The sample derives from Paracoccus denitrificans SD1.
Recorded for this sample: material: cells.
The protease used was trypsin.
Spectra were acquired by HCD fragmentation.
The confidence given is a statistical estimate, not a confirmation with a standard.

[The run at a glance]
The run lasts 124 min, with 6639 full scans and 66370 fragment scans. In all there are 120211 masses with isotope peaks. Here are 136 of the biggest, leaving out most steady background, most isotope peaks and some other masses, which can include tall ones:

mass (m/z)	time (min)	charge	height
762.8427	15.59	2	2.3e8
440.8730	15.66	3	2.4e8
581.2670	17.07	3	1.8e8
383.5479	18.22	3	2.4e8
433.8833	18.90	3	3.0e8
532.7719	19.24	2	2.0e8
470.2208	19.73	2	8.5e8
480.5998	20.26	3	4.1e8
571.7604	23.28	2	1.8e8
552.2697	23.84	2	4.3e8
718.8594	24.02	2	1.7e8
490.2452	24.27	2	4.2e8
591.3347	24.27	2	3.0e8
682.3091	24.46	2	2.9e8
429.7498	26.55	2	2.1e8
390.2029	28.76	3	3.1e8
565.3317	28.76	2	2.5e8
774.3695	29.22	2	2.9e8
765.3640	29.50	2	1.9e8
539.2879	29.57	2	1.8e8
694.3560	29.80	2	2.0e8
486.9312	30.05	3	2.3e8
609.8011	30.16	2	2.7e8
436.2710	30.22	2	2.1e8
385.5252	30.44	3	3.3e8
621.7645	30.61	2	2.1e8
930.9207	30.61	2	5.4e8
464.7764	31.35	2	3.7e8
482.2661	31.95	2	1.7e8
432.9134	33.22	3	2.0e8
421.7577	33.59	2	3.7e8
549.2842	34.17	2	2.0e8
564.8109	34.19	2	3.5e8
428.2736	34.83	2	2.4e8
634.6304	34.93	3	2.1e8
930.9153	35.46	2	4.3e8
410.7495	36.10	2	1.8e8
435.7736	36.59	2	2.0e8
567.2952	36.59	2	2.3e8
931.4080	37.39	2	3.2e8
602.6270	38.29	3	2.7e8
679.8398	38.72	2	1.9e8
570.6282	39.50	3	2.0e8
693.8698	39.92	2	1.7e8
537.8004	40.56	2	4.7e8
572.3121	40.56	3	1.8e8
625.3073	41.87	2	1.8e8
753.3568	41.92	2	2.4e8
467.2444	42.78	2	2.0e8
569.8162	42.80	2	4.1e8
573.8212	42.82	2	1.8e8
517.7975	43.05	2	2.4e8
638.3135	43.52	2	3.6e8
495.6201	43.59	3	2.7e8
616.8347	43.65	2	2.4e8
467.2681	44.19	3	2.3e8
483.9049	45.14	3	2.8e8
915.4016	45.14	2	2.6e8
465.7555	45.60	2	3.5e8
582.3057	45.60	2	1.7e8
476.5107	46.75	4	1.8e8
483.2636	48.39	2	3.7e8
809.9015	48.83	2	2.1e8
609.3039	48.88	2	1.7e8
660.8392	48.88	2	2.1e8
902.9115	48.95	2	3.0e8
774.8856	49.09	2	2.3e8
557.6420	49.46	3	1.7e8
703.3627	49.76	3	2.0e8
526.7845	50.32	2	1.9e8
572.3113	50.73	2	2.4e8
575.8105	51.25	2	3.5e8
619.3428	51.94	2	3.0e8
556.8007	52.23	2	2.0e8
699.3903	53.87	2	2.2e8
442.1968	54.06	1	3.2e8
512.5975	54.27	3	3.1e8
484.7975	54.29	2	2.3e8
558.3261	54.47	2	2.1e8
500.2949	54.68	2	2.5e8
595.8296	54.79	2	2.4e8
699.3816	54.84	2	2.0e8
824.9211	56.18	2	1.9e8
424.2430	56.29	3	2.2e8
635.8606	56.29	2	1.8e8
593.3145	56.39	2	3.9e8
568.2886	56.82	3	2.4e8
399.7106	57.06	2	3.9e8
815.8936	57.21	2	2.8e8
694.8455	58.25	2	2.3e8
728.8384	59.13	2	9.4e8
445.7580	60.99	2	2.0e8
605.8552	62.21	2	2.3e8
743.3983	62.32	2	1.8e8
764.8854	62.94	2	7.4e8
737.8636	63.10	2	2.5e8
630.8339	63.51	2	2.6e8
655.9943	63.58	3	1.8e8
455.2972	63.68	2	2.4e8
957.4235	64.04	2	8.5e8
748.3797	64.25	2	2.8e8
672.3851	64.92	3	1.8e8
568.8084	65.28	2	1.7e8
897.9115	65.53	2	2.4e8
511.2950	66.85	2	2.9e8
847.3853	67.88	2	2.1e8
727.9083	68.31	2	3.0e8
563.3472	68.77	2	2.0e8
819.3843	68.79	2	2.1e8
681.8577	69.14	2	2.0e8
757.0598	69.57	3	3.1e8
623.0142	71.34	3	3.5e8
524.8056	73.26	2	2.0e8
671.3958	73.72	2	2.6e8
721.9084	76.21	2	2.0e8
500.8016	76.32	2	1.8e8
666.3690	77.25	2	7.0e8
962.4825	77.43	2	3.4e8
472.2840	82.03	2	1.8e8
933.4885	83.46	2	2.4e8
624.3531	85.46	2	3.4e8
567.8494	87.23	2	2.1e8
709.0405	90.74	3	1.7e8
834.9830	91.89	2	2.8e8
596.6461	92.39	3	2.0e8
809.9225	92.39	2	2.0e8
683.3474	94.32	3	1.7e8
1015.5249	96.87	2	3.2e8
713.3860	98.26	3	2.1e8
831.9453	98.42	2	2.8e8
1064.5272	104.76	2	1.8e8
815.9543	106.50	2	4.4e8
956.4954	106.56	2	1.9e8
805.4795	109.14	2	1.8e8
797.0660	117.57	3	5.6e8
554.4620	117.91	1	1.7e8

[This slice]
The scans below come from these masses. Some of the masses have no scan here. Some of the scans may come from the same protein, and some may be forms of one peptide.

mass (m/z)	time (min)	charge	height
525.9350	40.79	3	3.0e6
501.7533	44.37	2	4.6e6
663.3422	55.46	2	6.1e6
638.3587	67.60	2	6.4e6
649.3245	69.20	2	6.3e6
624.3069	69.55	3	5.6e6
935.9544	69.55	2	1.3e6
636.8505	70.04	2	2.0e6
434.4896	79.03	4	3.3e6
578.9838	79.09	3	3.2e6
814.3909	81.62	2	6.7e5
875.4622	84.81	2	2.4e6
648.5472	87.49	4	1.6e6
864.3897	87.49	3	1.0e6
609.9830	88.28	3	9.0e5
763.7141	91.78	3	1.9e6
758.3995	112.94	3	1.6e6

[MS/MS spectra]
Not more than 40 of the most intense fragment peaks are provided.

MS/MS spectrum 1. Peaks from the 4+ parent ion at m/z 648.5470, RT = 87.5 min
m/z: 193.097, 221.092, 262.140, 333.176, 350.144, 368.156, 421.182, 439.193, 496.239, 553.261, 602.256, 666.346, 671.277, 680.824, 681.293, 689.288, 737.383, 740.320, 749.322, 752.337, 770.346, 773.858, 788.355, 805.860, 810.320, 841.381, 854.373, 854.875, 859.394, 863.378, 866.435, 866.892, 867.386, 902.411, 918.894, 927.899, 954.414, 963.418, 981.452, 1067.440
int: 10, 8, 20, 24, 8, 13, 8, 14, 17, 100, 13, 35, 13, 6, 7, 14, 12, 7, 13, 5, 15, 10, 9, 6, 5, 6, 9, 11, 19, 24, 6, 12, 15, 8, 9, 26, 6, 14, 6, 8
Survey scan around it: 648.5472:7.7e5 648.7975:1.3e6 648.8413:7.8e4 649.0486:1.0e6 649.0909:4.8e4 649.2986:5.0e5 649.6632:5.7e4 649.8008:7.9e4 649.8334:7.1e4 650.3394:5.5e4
Assignment: ETHAYSVAWADHEIDEALGYADK
Confidence: 0.99
Not ruled out: n/a
Explained peaks:
| m/z | ion |
|---|---|
| 553.261 | y5 |
| 666.346 | y6 |
| 927.899 | b16^2 |
| 333.176 | y3 |
| 863.378 | b15^2 |
| 262.140 | y2 |
| 859.394 | b8 |
| 496.239 | y4 |
| 770.346 | b7-18 |
| 689.288 | b6 |
| 439.193 | b4 |
| 963.418 | b17^2 |
| 749.322 | b13^2 |
| 368.156 | b3 |
| 671.277 | b6-18 |
| 602.256 | b5 |
| 737.383 | y7 |
| 866.892 | y15^2 |
| 854.875 | b15-18^2 isotope |
| 193.097 | int. GY-28 |
| 773.858 | y14^2 |
| 918.894 | b16-18^2 |
| 854.373 | b15-18^2 |
| 788.355 | b7 |
| 421.182 | b4-18 |
| 902.411 | y16^2 |
| 221.092 | int. GY |
| 350.144 | b3-18 |
| 740.320 | b13-18^2 |
| 954.414 | b17-18^2 |
| 841.381 | b8-18 |
| 680.824 | y12^2 |
| 981.452 | y9 |
| 805.860 | b14^2 |

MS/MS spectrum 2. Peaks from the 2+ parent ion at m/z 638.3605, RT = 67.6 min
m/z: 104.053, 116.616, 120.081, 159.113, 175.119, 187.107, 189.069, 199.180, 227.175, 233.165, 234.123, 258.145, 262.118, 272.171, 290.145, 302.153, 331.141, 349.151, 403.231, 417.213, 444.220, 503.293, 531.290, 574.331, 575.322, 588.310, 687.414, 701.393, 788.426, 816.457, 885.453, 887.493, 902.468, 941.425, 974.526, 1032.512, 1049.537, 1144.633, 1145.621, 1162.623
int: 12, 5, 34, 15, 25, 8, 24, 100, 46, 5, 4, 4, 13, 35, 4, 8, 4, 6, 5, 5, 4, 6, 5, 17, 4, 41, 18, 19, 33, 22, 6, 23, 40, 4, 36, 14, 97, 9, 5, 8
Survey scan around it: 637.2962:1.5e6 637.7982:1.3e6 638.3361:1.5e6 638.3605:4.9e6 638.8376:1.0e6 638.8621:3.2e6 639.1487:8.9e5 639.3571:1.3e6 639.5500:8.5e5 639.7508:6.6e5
Assignment: IIFNSLGQLDR
Confidence: 0.90
Not ruled out: n/a
Explained peaks:
| m/z | ion |
|---|---|
| 199.180 | a2 |
| 1049.537 | y9 |
| 227.175 | b2 |
| 588.310 | y5 |
| 902.468 | y8 |
| 120.081 | immonium F |
| 788.426 | y7 |
| 175.119 | y1 |
| 701.393 | y6 |
| 1032.512 | y9-17 |
| 262.118 | int. FN |
| 1162.623 | y10 |
| 349.151 | int. FNS |
| 403.231 | y3 |
| 531.290 | y4 |
| 234.123 | int. FN-28 |
| 575.322 | b5 |
| 290.145 | y2 |
| 331.141 | int. FNS-18 |
| 258.145 | int. SLG |
Probable second peptide in the scan: MGLSAELANTLR [z=2] - b2 189.069, b3 302.153, y4 503.293, y5 574.331, y6 687.414, y7 816.457, y8 887.493, y9 974.526, y11 1144.633

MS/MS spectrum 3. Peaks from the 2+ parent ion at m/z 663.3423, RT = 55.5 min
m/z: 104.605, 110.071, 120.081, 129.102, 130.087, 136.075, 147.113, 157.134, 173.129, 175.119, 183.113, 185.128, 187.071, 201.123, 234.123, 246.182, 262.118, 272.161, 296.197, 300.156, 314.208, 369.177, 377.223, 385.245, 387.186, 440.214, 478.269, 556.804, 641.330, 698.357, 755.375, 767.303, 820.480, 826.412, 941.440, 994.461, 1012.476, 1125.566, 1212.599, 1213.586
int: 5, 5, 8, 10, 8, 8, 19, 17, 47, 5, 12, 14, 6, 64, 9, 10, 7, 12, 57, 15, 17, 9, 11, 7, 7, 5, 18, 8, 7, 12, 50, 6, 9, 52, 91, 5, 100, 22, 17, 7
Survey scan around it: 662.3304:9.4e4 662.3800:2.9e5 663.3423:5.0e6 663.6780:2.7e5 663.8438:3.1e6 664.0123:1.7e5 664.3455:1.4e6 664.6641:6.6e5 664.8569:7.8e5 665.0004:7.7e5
Assignment: LSIADAGGYTMVK
Confidence: 0.99
Not ruled out: n/a
Explained peaks:
| m/z | ion |
|---|---|
| 1012.476 | y10 |
| 941.440 | y9 |
| 201.123 | b2 |
| 296.197 | b3-18 |
| 826.412 | y8 |
| 755.375 | y7 |
| 173.129 | a2 |
| 1125.566 | y11 |
| 147.113 | y1 |
| 478.269 | y4 |
| 157.134 | int. IA-28 |
| 314.208 | b3 |
| 1212.599 | y12 |
| 300.156 | int. IAD |
| 185.128 | int. IA |
| 698.357 | y6 |
| 272.161 | int. SIA |
| 183.113 | b2-18 |
| 377.223 | y3 |
| 246.182 | y2 |
| 129.102 | y1-18 |
| 136.075 | immonium Y |
| 130.087 | y1-17 |
| 387.186 | int. SIAD |
| 385.245 | b4 |
| 641.330 | y5 |
| 187.071 | int. AD |
| 994.461 | y10-18 |

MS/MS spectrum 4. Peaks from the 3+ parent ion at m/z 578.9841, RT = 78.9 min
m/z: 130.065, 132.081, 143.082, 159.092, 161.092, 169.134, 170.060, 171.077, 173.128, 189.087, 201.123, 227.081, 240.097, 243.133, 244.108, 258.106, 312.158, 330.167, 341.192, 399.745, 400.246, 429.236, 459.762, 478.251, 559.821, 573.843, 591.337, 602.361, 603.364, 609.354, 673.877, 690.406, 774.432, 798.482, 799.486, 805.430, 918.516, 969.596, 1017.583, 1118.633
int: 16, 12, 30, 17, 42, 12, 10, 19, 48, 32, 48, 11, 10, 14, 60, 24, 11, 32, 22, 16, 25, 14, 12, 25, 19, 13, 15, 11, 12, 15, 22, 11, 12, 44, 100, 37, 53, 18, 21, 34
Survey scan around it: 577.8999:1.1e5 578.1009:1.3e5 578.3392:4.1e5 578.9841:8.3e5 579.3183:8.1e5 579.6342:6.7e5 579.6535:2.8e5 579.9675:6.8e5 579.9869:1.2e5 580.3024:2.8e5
Assignment: STSLEVTVLDVIHHGK
Confidence: 0.99
Not ruled out: n/a
Explained peaks:
| m/z | ion |
|---|---|
| 918.516 | y8 |
| 173.128 | int. SL-28 |
| 201.123 | int. SL |
| 161.092 | a2 |
| 805.430 | y7 |
| 1118.633 | y10 |
| 189.087 | b2 |
| 330.167 | int. SLE |
| 478.251 | y4 |
| 258.106 | b3-18 |
| 673.877 | y12^2 |
| 341.192 | y3 |
| 1017.583 | y9 |
| 171.077 | b2-18 |
| 559.821 | y10^2 |
| 609.354 | y11^2 |
| 591.337 | y5 |
| 243.133 | int. LE |
| 429.236 | int. SLEV |
| 459.762 | y8^2 |
| 312.158 | int. SLE-18 |
| 690.406 | y6 |

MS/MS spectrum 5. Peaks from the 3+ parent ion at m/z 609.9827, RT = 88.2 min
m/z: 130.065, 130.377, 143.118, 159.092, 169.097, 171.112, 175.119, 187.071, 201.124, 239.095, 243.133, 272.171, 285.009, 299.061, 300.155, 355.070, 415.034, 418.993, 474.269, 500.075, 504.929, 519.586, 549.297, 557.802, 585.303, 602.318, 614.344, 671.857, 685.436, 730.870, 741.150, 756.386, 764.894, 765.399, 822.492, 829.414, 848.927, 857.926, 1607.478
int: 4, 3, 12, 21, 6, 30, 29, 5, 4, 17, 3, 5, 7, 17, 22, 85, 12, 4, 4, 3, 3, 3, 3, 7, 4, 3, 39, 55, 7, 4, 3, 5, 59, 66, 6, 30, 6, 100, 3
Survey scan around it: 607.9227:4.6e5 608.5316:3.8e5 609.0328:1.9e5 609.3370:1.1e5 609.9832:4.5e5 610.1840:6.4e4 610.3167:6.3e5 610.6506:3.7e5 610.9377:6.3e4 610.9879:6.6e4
Assignment: LGEWDLNRLEQALDR
Confidence: 0.99
Not ruled out: n/a
Explained peaks:
| m/z | ion |
|---|---|
| 857.926 | y14^2 |
| 765.399 | y12^2 isotope |
| 764.894 | y12^2 |
| 671.857 | y11^2 |
| 614.344 | y10^2 |
| 829.414 | y13^2 |
| 171.112 | b2 |
| 175.119 | y1 |
| 300.155 | b3 |
| 159.092 | immonium W |
| 143.118 | a2 |
| 557.802 | y9^2 |
| 848.927 | y14-18^2 |
| 187.071 | int. GE |
| 756.386 | y12-17^2 |
| 474.269 | y4 |
| 585.303 | y5-17 |
| 243.133 | int. LE |
| 602.318 | y5 |
| 549.297 | b9^2 |

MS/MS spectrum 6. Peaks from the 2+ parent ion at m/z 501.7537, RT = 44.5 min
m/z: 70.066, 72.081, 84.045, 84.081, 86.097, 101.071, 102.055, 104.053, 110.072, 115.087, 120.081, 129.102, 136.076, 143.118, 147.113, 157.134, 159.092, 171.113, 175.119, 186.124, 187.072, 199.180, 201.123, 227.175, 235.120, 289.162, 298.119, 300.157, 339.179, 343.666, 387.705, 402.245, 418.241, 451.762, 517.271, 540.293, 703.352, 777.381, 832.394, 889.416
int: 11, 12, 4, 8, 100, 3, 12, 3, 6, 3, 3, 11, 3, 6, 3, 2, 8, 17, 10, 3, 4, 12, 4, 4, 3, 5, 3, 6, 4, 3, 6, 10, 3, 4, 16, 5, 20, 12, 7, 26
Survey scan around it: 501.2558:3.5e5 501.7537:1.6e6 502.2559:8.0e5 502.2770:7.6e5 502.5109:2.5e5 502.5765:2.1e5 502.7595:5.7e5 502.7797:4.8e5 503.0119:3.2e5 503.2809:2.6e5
Against scan 5, the neutral mass is about 825.43 Da lighter. Shared peaks include that scan's b2, b3 and y1.
Assignment: LGEWDLNR
Confidence: 0.99
Not ruled out: n/a
Explained peaks:
| m/z | ion |
|---|---|
| 86.097 | immonium L/I |
| 889.416 | y7 |
| 703.352 | y5 |
| 171.113 | b2 |
| 517.271 | y4 |
| 102.055 | immonium E |
| 175.119 | y1 |
| 402.245 | y3 |
| 159.092 | immonium W |
| 832.394 | y6 |
| 143.118 | a2 |
| 300.157 | b3 |
| 289.162 | y2 |
| 84.045 | immonium E-18 |
| 187.072 | int. GE |
| 343.666 | y5-17^2 |

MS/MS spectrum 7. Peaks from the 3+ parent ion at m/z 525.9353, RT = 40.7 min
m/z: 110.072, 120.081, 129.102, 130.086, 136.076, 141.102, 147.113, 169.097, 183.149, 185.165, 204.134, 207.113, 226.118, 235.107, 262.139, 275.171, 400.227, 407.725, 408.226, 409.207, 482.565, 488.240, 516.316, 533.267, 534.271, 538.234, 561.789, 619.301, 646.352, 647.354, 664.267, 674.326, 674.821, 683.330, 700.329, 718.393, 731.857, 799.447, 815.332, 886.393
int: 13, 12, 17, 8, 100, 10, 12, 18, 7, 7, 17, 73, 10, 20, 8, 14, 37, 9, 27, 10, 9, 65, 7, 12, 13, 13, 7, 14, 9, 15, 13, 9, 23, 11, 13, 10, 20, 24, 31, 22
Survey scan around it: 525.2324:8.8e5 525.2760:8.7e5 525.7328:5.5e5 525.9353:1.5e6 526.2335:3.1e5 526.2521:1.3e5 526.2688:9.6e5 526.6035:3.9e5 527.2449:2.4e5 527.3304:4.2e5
Assignment: LPQDGEHPWQIAGK
Confidence: 0.99
Not ruled out: n/a
Explained peaks:
| m/z | ion |
|---|---|
| 488.240 | y13^3 |
| 400.227 | y7^2 |
| 799.447 | y7 |
| 674.821 | y12-17^2 |
| 731.857 | y13^2 |
| 129.102 | y1-18 |
| 204.134 | y2 |
| 619.301 | y11^2 |
| 275.171 | y3 |
| 110.072 | immonium H |
| 664.267 | int. PQDGEH |
| 147.113 | y1 |
| 683.330 | y12^2 |
| 674.326 | y12-18^2 |
| 130.086 | y1-17 |
| 561.789 | y10^2 |
| 183.149 | a2 |
| 516.316 | y5 |

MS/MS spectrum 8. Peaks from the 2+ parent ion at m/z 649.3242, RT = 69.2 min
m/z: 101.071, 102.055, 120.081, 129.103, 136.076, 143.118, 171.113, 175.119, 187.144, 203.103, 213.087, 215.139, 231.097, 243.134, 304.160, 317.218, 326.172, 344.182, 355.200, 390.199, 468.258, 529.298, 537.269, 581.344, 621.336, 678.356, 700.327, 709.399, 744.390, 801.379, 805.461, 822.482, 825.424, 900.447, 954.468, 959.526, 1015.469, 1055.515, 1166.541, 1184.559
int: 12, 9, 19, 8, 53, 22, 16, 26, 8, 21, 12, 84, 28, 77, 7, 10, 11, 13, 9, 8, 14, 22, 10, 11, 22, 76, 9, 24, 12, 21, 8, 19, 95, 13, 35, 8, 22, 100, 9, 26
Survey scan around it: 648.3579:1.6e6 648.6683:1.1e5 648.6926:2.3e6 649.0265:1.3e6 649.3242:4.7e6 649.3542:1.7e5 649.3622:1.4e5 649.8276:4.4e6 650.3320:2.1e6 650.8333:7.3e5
Assignment: IETEFGGFLER
Confidence: 0.99
Not ruled out: n/a
Explained peaks:
| m/z | ion |
|---|---|
| 1055.515 | y9 |
| 825.424 | y7 |
| 215.139 | a2 |
| 243.134 | b2 |
| 678.356 | y6 |
| 954.468 | y8 |
| 231.097 | int. ET |
| 1184.559 | y10 |
| 175.119 | y1 |
| 621.336 | y5 |
| 203.103 | int. ET-28 |
| 120.081 | immonium F |
| 344.182 | b3 |
| 213.087 | int. ET-18 |
| 326.172 | b3-18 |
| 1166.541 | y10-18 |
| 102.055 | immonium E |
| 304.160 | y2 |
Probable second peptide in the scan: GLIDVTYFNEK [z=2] - b2 171.113, y3 390.199, y4 537.269, y5 700.327, y6 801.379, y7 900.447, y8 1015.469

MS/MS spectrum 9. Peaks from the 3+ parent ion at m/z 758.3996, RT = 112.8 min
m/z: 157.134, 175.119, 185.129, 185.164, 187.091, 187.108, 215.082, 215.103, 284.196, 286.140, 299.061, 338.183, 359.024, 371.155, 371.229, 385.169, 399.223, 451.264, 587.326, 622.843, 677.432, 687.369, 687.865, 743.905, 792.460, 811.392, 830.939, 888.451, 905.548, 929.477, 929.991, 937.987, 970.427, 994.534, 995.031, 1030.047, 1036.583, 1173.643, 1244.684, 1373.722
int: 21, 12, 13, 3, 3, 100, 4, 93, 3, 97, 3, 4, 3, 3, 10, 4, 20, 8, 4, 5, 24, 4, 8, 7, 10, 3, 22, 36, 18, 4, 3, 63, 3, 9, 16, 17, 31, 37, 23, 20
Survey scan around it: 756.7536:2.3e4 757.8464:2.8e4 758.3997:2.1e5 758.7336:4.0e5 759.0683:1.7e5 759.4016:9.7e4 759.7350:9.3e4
Assignment: DVAIVDSSIEAHMLDLLIYR
Confidence: 0.99
Not ruled out: n/a
Explained peaks:
| m/z | ion |
|---|---|
| 187.108 | a2 |
| 286.140 | b3 |
| 215.103 | b2 |
| 937.987 | y16^2 |
| 1173.643 | y9 |
| 888.451 | y15^2 |
| 1036.583 | y8 |
| 677.432 | y5 |
| 1244.684 | y10 |
| 830.939 | y14^2 |
| 157.134 | int. AI-28 |
| 399.223 | b4 |
| 1373.722 | y11 |
| 905.548 | y7 |
| 1030.047 | y18^2 |
| 995.031 | y17^2 isotope |
| 185.129 | int. AI |
| 175.119 | y1 |
| 792.460 | y6 |
| 371.229 | a4 |
| 994.534 | y17^2 |
| 451.264 | y3 |
| 743.905 | y12^2 |
| 622.843 | y10^2 |
| 587.326 | y9^2 |
| 338.183 | y2 |
| 687.369 | y11^2 |
| 929.477 | y16-17^2 |
| 284.196 | int. VAI |

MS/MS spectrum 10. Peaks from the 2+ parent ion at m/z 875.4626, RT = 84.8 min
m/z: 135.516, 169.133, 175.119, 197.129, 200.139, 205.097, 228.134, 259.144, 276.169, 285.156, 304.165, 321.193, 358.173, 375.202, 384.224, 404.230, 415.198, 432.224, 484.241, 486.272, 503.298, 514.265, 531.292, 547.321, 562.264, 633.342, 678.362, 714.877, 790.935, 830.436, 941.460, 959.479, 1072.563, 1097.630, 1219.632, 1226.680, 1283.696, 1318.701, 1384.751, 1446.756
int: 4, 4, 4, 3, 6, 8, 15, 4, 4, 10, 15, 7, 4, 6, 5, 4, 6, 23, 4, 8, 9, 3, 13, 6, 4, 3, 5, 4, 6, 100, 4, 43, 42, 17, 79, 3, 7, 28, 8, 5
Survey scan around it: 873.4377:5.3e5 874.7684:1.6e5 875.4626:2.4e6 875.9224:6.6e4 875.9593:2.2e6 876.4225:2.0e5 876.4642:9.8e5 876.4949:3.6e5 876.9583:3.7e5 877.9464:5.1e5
Assignment: FGVQVFLEPGEASITR
Confidence: 0.99
Not ruled out: n/a
Explained peaks:
| m/z | ion |
|---|---|
| 830.436 | y8 |
| 1219.632 | y11 |
| 959.479 | y9 |
| 1072.563 | y10 |
| 1318.701 | y12 |
| 432.224 | b4 |
| 228.134 | int. VQ |
| 304.165 | b3 |
| 531.292 | b5 |
| 285.156 | int. GVQ |
| 503.298 | a5 |
| 205.097 | b2 |
| 415.198 | b4-17 |
| 547.321 | y5 |
| 375.202 | int. QVF |
| 200.139 | int. VQ-28 |
| 384.224 | int. GVQV |
| 678.362 | b6 |
| 1446.756 | y13 |
| 714.877 | y13-18^2 |
| 941.460 | y9-18 |
| 276.169 | y2 |
| 175.119 | y1 |
| 404.230 | a4 |
| 514.265 | b5-17 |
Probable second peptide in the scan: GLPVTGEPSAALLEQLR [z=2] - y10 1097.630, y11 1226.680, y12 1283.696, y13 1384.751

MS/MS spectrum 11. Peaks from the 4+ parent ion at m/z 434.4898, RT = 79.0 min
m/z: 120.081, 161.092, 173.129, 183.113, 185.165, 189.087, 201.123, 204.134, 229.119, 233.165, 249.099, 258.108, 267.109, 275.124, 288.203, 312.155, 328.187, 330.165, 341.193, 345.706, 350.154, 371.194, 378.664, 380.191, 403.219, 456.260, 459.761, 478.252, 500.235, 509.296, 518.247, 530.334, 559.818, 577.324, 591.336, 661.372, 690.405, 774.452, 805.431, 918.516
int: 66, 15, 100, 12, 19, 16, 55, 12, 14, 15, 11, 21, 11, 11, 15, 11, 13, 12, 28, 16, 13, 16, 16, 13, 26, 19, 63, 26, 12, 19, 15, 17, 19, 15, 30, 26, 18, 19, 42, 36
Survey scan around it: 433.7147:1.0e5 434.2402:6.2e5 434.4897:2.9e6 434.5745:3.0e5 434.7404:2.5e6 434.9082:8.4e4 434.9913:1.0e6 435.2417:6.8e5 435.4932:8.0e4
The same neutral mass as scan 4, in a different charge state and at about the same time. Shared peaks include scan 4's y3, y4, y5, y6, y7, y8, y8^2 and y10^2.
Assignment: STSLEVTVLDVIHHGK
Confidence: 0.99
Not ruled out: n/a
Explained peaks:
| m/z | ion |
|---|---|
| 173.129 | int. SL-28 |
| 459.761 | y8^2 |
| 201.123 | int. SL |
| 805.431 | y7 |
| 918.516 | y8 |
| 591.336 | y5 |
| 341.193 | y3 |
| 478.252 | y4 |
| 403.219 | y7^2 |
| 258.108 | b3-18 |
| 509.296 | y9^2 |
| 559.818 | y10^2 |
| 690.405 | y6 |
| 189.087 | b2 |
| 371.194 | b4-18 |
| 345.706 | y6^2 |
| 518.247 | b5 |
| 161.092 | a2 |
| 229.119 | int. EV |
| 328.187 | int. VLD |
| 330.165 | int. SLE |
| 500.235 | b5-18 |
| 183.113 | int. SL-18 |
| 204.134 | y2 |
| 275.124 | int. HH |
| 312.155 | int. SLE-18 |

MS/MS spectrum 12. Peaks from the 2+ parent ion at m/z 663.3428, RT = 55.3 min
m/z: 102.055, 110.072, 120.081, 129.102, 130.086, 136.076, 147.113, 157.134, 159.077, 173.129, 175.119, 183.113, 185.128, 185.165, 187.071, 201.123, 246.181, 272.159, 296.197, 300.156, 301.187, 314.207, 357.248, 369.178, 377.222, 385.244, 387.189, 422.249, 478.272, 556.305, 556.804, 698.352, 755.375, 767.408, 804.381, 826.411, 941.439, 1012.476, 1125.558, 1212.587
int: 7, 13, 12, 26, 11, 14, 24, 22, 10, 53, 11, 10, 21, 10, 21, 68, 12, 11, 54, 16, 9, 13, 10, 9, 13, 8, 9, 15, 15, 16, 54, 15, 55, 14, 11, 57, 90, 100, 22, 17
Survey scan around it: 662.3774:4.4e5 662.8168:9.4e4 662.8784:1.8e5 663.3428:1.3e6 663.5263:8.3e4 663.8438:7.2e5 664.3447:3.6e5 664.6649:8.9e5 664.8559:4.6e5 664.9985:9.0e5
Same precursor as scan 3 and at about the same time. Shared peaks include that scan's y4, y6, y7, y8, y9, y10, y11 and y12.
Assignment: LSIADAGGYTMVK
Confidence: 0.99
Not ruled out: n/a
Explained peaks:
| m/z | ion |
|---|---|
| 1012.476 | y10 |
| 941.439 | y9 |
| 201.123 | b2 |
| 826.411 | y8 |
| 755.375 | y7 |
| 296.197 | b3-18 |
| 173.129 | a2 |
| 129.102 | y1-18 |
| 147.113 | y1 |
| 1125.558 | y11 |
| 157.134 | int. IA-28 |
| 185.128 | int. IA |
| 187.071 | int. AD |
| 1212.587 | y12 |
| 300.156 | int. IAD |
| 698.352 | y6 |
| 478.272 | y4 |
| 136.076 | immonium Y |
| 377.222 | y3 |
| 314.207 | b3 |
| 246.181 | y2 |
| 130.086 | y1-17 |
| 272.159 | int. SIA |
| 159.077 | int. AD-28 |
| 183.113 | b2-18 |
| 357.248 | a4 |
| 387.189 | int. SIAD |
| 385.244 | b4 |

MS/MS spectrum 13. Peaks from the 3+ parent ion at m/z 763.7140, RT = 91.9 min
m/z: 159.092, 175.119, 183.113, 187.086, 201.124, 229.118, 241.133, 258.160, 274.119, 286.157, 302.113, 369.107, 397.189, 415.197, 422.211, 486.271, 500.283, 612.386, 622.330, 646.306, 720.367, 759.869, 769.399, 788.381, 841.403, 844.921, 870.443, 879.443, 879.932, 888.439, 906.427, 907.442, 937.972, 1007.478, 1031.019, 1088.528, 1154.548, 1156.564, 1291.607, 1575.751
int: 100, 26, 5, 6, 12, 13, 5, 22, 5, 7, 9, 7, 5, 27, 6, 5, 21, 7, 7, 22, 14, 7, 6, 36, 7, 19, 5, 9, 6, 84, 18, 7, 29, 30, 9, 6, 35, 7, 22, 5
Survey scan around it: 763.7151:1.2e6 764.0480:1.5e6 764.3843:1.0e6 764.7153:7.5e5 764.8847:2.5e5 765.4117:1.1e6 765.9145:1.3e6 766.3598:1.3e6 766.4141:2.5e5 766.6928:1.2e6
Assignment: LDWVSLGGGIHFTGEGYPLDR
Confidence: 0.99
Not ruled out: n/a
Explained peaks:
| m/z | ion |
|---|---|
| 159.092 | immonium W |
| 888.439 | y17^2 |
| 788.381 | y15^2 |
| 1154.548 | y10 |
| 1007.478 | y9 |
| 937.972 | y18^2 |
| 415.197 | b3 |
| 175.119 | y1 |
| 258.160 | int. WV-28 |
| 1291.607 | y11 |
| 646.306 | y11^2 |
| 500.283 | y4 |
| 844.921 | y16^2 |
| 906.427 | y8 |
| 720.367 | y6 |
| 229.118 | b2 |
| 201.124 | a2 |
| 1031.019 | y19^2 |
| 302.113 | int. DW |
| 759.869 | y14^2 |
| 286.157 | int. WV |
| 879.932 | y17-17^2 |
| 1088.528 | y20^2 |
| 274.119 | int. DW-28 |
| 1575.751 | y15 |
| 397.189 | b3-18 |
| 486.271 | int. WVSL |

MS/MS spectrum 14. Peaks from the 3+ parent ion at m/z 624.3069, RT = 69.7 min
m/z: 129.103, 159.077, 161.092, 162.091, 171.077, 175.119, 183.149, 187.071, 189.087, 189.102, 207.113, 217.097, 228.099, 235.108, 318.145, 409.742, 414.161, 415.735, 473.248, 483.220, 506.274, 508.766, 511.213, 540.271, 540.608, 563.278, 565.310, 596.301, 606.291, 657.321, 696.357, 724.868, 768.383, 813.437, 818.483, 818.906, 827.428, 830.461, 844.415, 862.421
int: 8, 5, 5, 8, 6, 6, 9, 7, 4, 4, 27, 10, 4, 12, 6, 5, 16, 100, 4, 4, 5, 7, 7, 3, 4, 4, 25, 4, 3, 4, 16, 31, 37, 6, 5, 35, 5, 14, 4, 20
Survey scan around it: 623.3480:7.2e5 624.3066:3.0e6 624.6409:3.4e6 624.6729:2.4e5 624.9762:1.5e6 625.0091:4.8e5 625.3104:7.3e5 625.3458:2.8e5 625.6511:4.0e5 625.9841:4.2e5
Assignment: FSTSGFDLADPARPFSR
Confidence: 0.99
Not ruled out: n/a
Explained peaks:
| m/z | ion |
|---|---|
| 415.735 | y7^2 |
| 768.383 | y14^2 |
| 818.906 | y15^2 |
| 724.868 | y13^2 |
| 207.113 | a2 |
| 565.310 | y10^2 |
| 862.421 | y16^2 |
| 696.357 | y12^2 |
| 830.461 | y7 |
| 235.108 | b2 |
| 217.097 | b2-18 |
| 187.071 | int. AD |
| 508.766 | y9^2 |
| 318.145 | b3-18 |
| 175.119 | y1 |
| 813.437 | y7-17 |
| 171.077 | int. ST-18 |
| 159.077 | int. AD-28 |
| 506.274 | y4 |
| 161.092 | int. ST-28 |
| 189.087 | int. ST |
| 473.248 | y8^2 |

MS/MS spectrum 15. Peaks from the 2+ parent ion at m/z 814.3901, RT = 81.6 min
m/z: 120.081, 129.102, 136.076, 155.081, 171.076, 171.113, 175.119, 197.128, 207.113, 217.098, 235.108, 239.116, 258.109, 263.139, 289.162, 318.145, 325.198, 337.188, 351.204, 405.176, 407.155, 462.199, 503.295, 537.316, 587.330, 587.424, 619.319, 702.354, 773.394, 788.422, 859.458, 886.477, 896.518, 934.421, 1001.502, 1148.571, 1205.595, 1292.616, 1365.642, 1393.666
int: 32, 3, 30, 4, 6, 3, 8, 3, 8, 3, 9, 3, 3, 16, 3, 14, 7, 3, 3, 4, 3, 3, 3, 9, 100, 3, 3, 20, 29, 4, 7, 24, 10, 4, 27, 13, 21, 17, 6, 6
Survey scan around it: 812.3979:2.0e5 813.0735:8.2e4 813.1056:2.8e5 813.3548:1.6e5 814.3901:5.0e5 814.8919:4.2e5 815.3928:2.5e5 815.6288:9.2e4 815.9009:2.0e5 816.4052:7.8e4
Against scan 14, the neutral mass is about 243.13 Da lighter. The peaks in common include that scan's b2. Moved by the same mass: that scan's y4 to 263.139 (y2 here), y7 to 587.330 (y5 here).
Assignment: FSTSGFDLADPARPF
Confidence: 0.99
Not ruled out: n/a
Explained peaks:
| m/z | ion |
|---|---|
| 587.330 | y5 |
| 120.081 | immonium F |
| 773.394 | y7 |
| 1001.502 | y9 |
| 886.477 | y8 |
| 1205.595 | y11 |
| 702.354 | y6 |
| 1292.616 | y12 |
| 263.139 | y2 |
| 318.145 | b3-18 |
| 1148.571 | y10 |
| 235.108 | b2 |
| 207.113 | a2 |
| 325.198 | int. PAR |
| 1365.642 | b13 |
| 1393.666 | y13 |
| 405.176 | b4-18 |
| 217.098 | b2-18 |
| 407.155 | int. SGFD |
| 462.199 | b5-18 |

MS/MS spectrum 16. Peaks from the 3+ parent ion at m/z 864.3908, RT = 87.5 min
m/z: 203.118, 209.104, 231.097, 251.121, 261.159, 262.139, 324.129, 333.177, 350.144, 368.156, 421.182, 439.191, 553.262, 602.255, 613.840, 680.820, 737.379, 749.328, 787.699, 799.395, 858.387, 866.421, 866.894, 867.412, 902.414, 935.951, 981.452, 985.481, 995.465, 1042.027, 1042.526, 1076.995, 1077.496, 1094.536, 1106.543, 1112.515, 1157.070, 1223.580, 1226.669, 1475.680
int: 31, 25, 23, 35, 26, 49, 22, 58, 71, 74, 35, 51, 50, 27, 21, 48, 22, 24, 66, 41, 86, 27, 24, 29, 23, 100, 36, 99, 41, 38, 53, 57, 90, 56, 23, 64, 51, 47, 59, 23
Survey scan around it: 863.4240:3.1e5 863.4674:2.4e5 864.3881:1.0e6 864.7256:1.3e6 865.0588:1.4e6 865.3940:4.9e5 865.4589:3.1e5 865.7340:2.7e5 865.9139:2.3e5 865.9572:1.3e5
Same neutral mass as scan 1, in a different charge state and at about the same time. The peaks in common include that scan's y2, y3, y5, y7, y9, y12^2, y15^2 and y16^2.
Assignment: ETHAYSVAWADHEIDEALGYADK
Confidence: 0.99
Not ruled out: n/a
Explained peaks:
| m/z | ion |
|---|---|
| 1077.496 | y19^2 isotope |
| 858.387 | precursor-18^3 |
| 368.156 | b3 |
| 350.144 | b3-18 |
| 787.699 | y21^3 |
| 1112.515 | y20^2 |
| 333.177 | y3 |
| 1076.995 | y19^2 |
| 1094.536 | y10 |
| 439.191 | b4 |
| 553.262 | y5 |
| 262.139 | y2 |
| 680.820 | y12^2 |
| 1223.580 | y11 |
| 995.465 | y18^2 |
| 981.452 | y9 |
| 421.182 | b4-18 |
| 602.255 | b5 |
| 866.421 | y8 |
| 209.104 | int. HA |
| 749.328 | b13^2 |
| 866.894 | y15^2 |
| 231.097 | b2 |
| 902.414 | y16^2 |
| 1475.680 | y13 |
| 737.379 | y7 |
| 324.129 | int. ADH |

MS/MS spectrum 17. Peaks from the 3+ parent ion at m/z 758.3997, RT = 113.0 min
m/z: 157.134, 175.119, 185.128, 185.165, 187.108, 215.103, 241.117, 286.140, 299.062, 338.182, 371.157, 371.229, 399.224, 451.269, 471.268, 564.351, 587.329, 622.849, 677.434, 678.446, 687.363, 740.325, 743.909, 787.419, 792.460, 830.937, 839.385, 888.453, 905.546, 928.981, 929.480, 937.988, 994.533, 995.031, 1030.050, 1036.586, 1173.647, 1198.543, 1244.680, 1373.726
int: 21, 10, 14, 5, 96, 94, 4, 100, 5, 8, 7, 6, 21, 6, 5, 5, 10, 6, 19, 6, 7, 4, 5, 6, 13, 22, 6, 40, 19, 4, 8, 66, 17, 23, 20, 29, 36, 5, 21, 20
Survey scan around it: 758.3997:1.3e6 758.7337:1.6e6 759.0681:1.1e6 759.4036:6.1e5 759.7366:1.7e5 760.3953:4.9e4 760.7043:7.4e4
The same precursor as scan 9 and at about the same time. The peaks in common include that scan's y11, y11^2, y12^2, y14^2, y15^2, y16^2, y17^2 and y18^2.
Assignment: DVAIVDSSIEAHMLDLLIYR
Confidence: 0.99
Not ruled out: n/a
Explained peaks:
| m/z | ion |
|---|---|
| 286.140 | b3 |
| 187.108 | a2 |
| 215.103 | b2 |
| 937.988 | y16^2 |
| 888.453 | y15^2 |
| 1173.647 | y9 |
| 1036.586 | y8 |
| 995.031 | y17^2 isotope |
| 830.937 | y14^2 |
| 1244.680 | y10 |
| 157.134 | int. AI-28 |
| 399.224 | b4 |
| 1030.050 | y18^2 |
| 1373.726 | y11 |
| 677.434 | y5 |
| 905.546 | y7 |
| 994.533 | y17^2 |
| 185.128 | int. AI |
| 792.460 | y6 |
| 587.329 | y9^2 |
| 175.119 | y1 |
| 338.182 | y2 |
| 929.480 | y16-17^2 |
| 687.363 | y11^2 |
| 622.849 | y10^2 |
| 451.269 | y3 |
| 787.419 | y13^2 |
| 371.229 | a4 |
| 564.351 | y4 |
| 743.909 | y12^2 |
| 928.981 | y16-18^2 |

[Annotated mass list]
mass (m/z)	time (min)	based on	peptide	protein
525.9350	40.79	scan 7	LPQDGEHPWQIAGK	Carboxynorspermidine/carboxyspermidine decarboxylase (A1B696)
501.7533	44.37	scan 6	LGEWDLNR	Carboxynorspermidine/carboxyspermidine decarboxylase (A1B696)
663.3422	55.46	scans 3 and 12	LSIADAGGYTMVK	Carboxynorspermidine/carboxyspermidine decarboxylase (A1B696)
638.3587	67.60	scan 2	IIFNSLGQLDR	Carboxynorspermidine/carboxyspermidine decarboxylase (A1B696)
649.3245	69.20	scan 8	IETEFGGFLER	Carboxynorspermidine/carboxyspermidine decarboxylase (A1B696)
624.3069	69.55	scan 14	FSTSGFDLADPARPFSR	Carboxynorspermidine/carboxyspermidine decarboxylase (A1B696)
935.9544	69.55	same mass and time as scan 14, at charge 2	FSTSGFDLADPARPFSR	Carboxynorspermidine/carboxyspermidine decarboxylase (A1B696)
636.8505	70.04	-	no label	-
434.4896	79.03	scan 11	STSLEVTVLDVIHHGK	Carboxynorspermidine/carboxyspermidine decarboxylase (A1B696)
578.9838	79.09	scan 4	STSLEVTVLDVIHHGK	Carboxynorspermidine/carboxyspermidine decarboxylase (A1B696)
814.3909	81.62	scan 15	FSTSGFDLADPARPF	Carboxynorspermidine/carboxyspermidine decarboxylase (A1B696)
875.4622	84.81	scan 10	FGVQVFLEPGEASITR	Carboxynorspermidine/carboxyspermidine decarboxylase (A1B696)
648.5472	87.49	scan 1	ETHAYSVAWADHEIDEALGYADK	Carboxynorspermidine/carboxyspermidine decarboxylase (A1B696)
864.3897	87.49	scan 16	ETHAYSVAWADHEIDEALGYADK	Carboxynorspermidine/carboxyspermidine decarboxylase (A1B696)
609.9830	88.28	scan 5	LGEWDLNRLEQALDR	Carboxynorspermidine/carboxyspermidine decarboxylase (A1B696)
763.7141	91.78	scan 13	LDWVSLGGGIHFTGEGYPLDR	Carboxynorspermidine/carboxyspermidine decarboxylase (A1B696)
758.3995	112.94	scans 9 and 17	DVAIVDSSIEAHMLDLLIYR	Carboxynorspermidine/carboxyspermidine decarboxylase (A1B696)

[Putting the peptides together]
- Scans 1, 2, 3, 4, 5, 6, 7, 8, 9, 10, 11, 12, 13, 14, 15, 16 and 17: 13 peptides of Carboxynorspermidine/carboxyspermidine decarboxylase (Pden_2956, A1B696). These scans cover residues 75-108, 128-159, 184-215, 227-278, 283-296 and 319-331 of its 368 residues.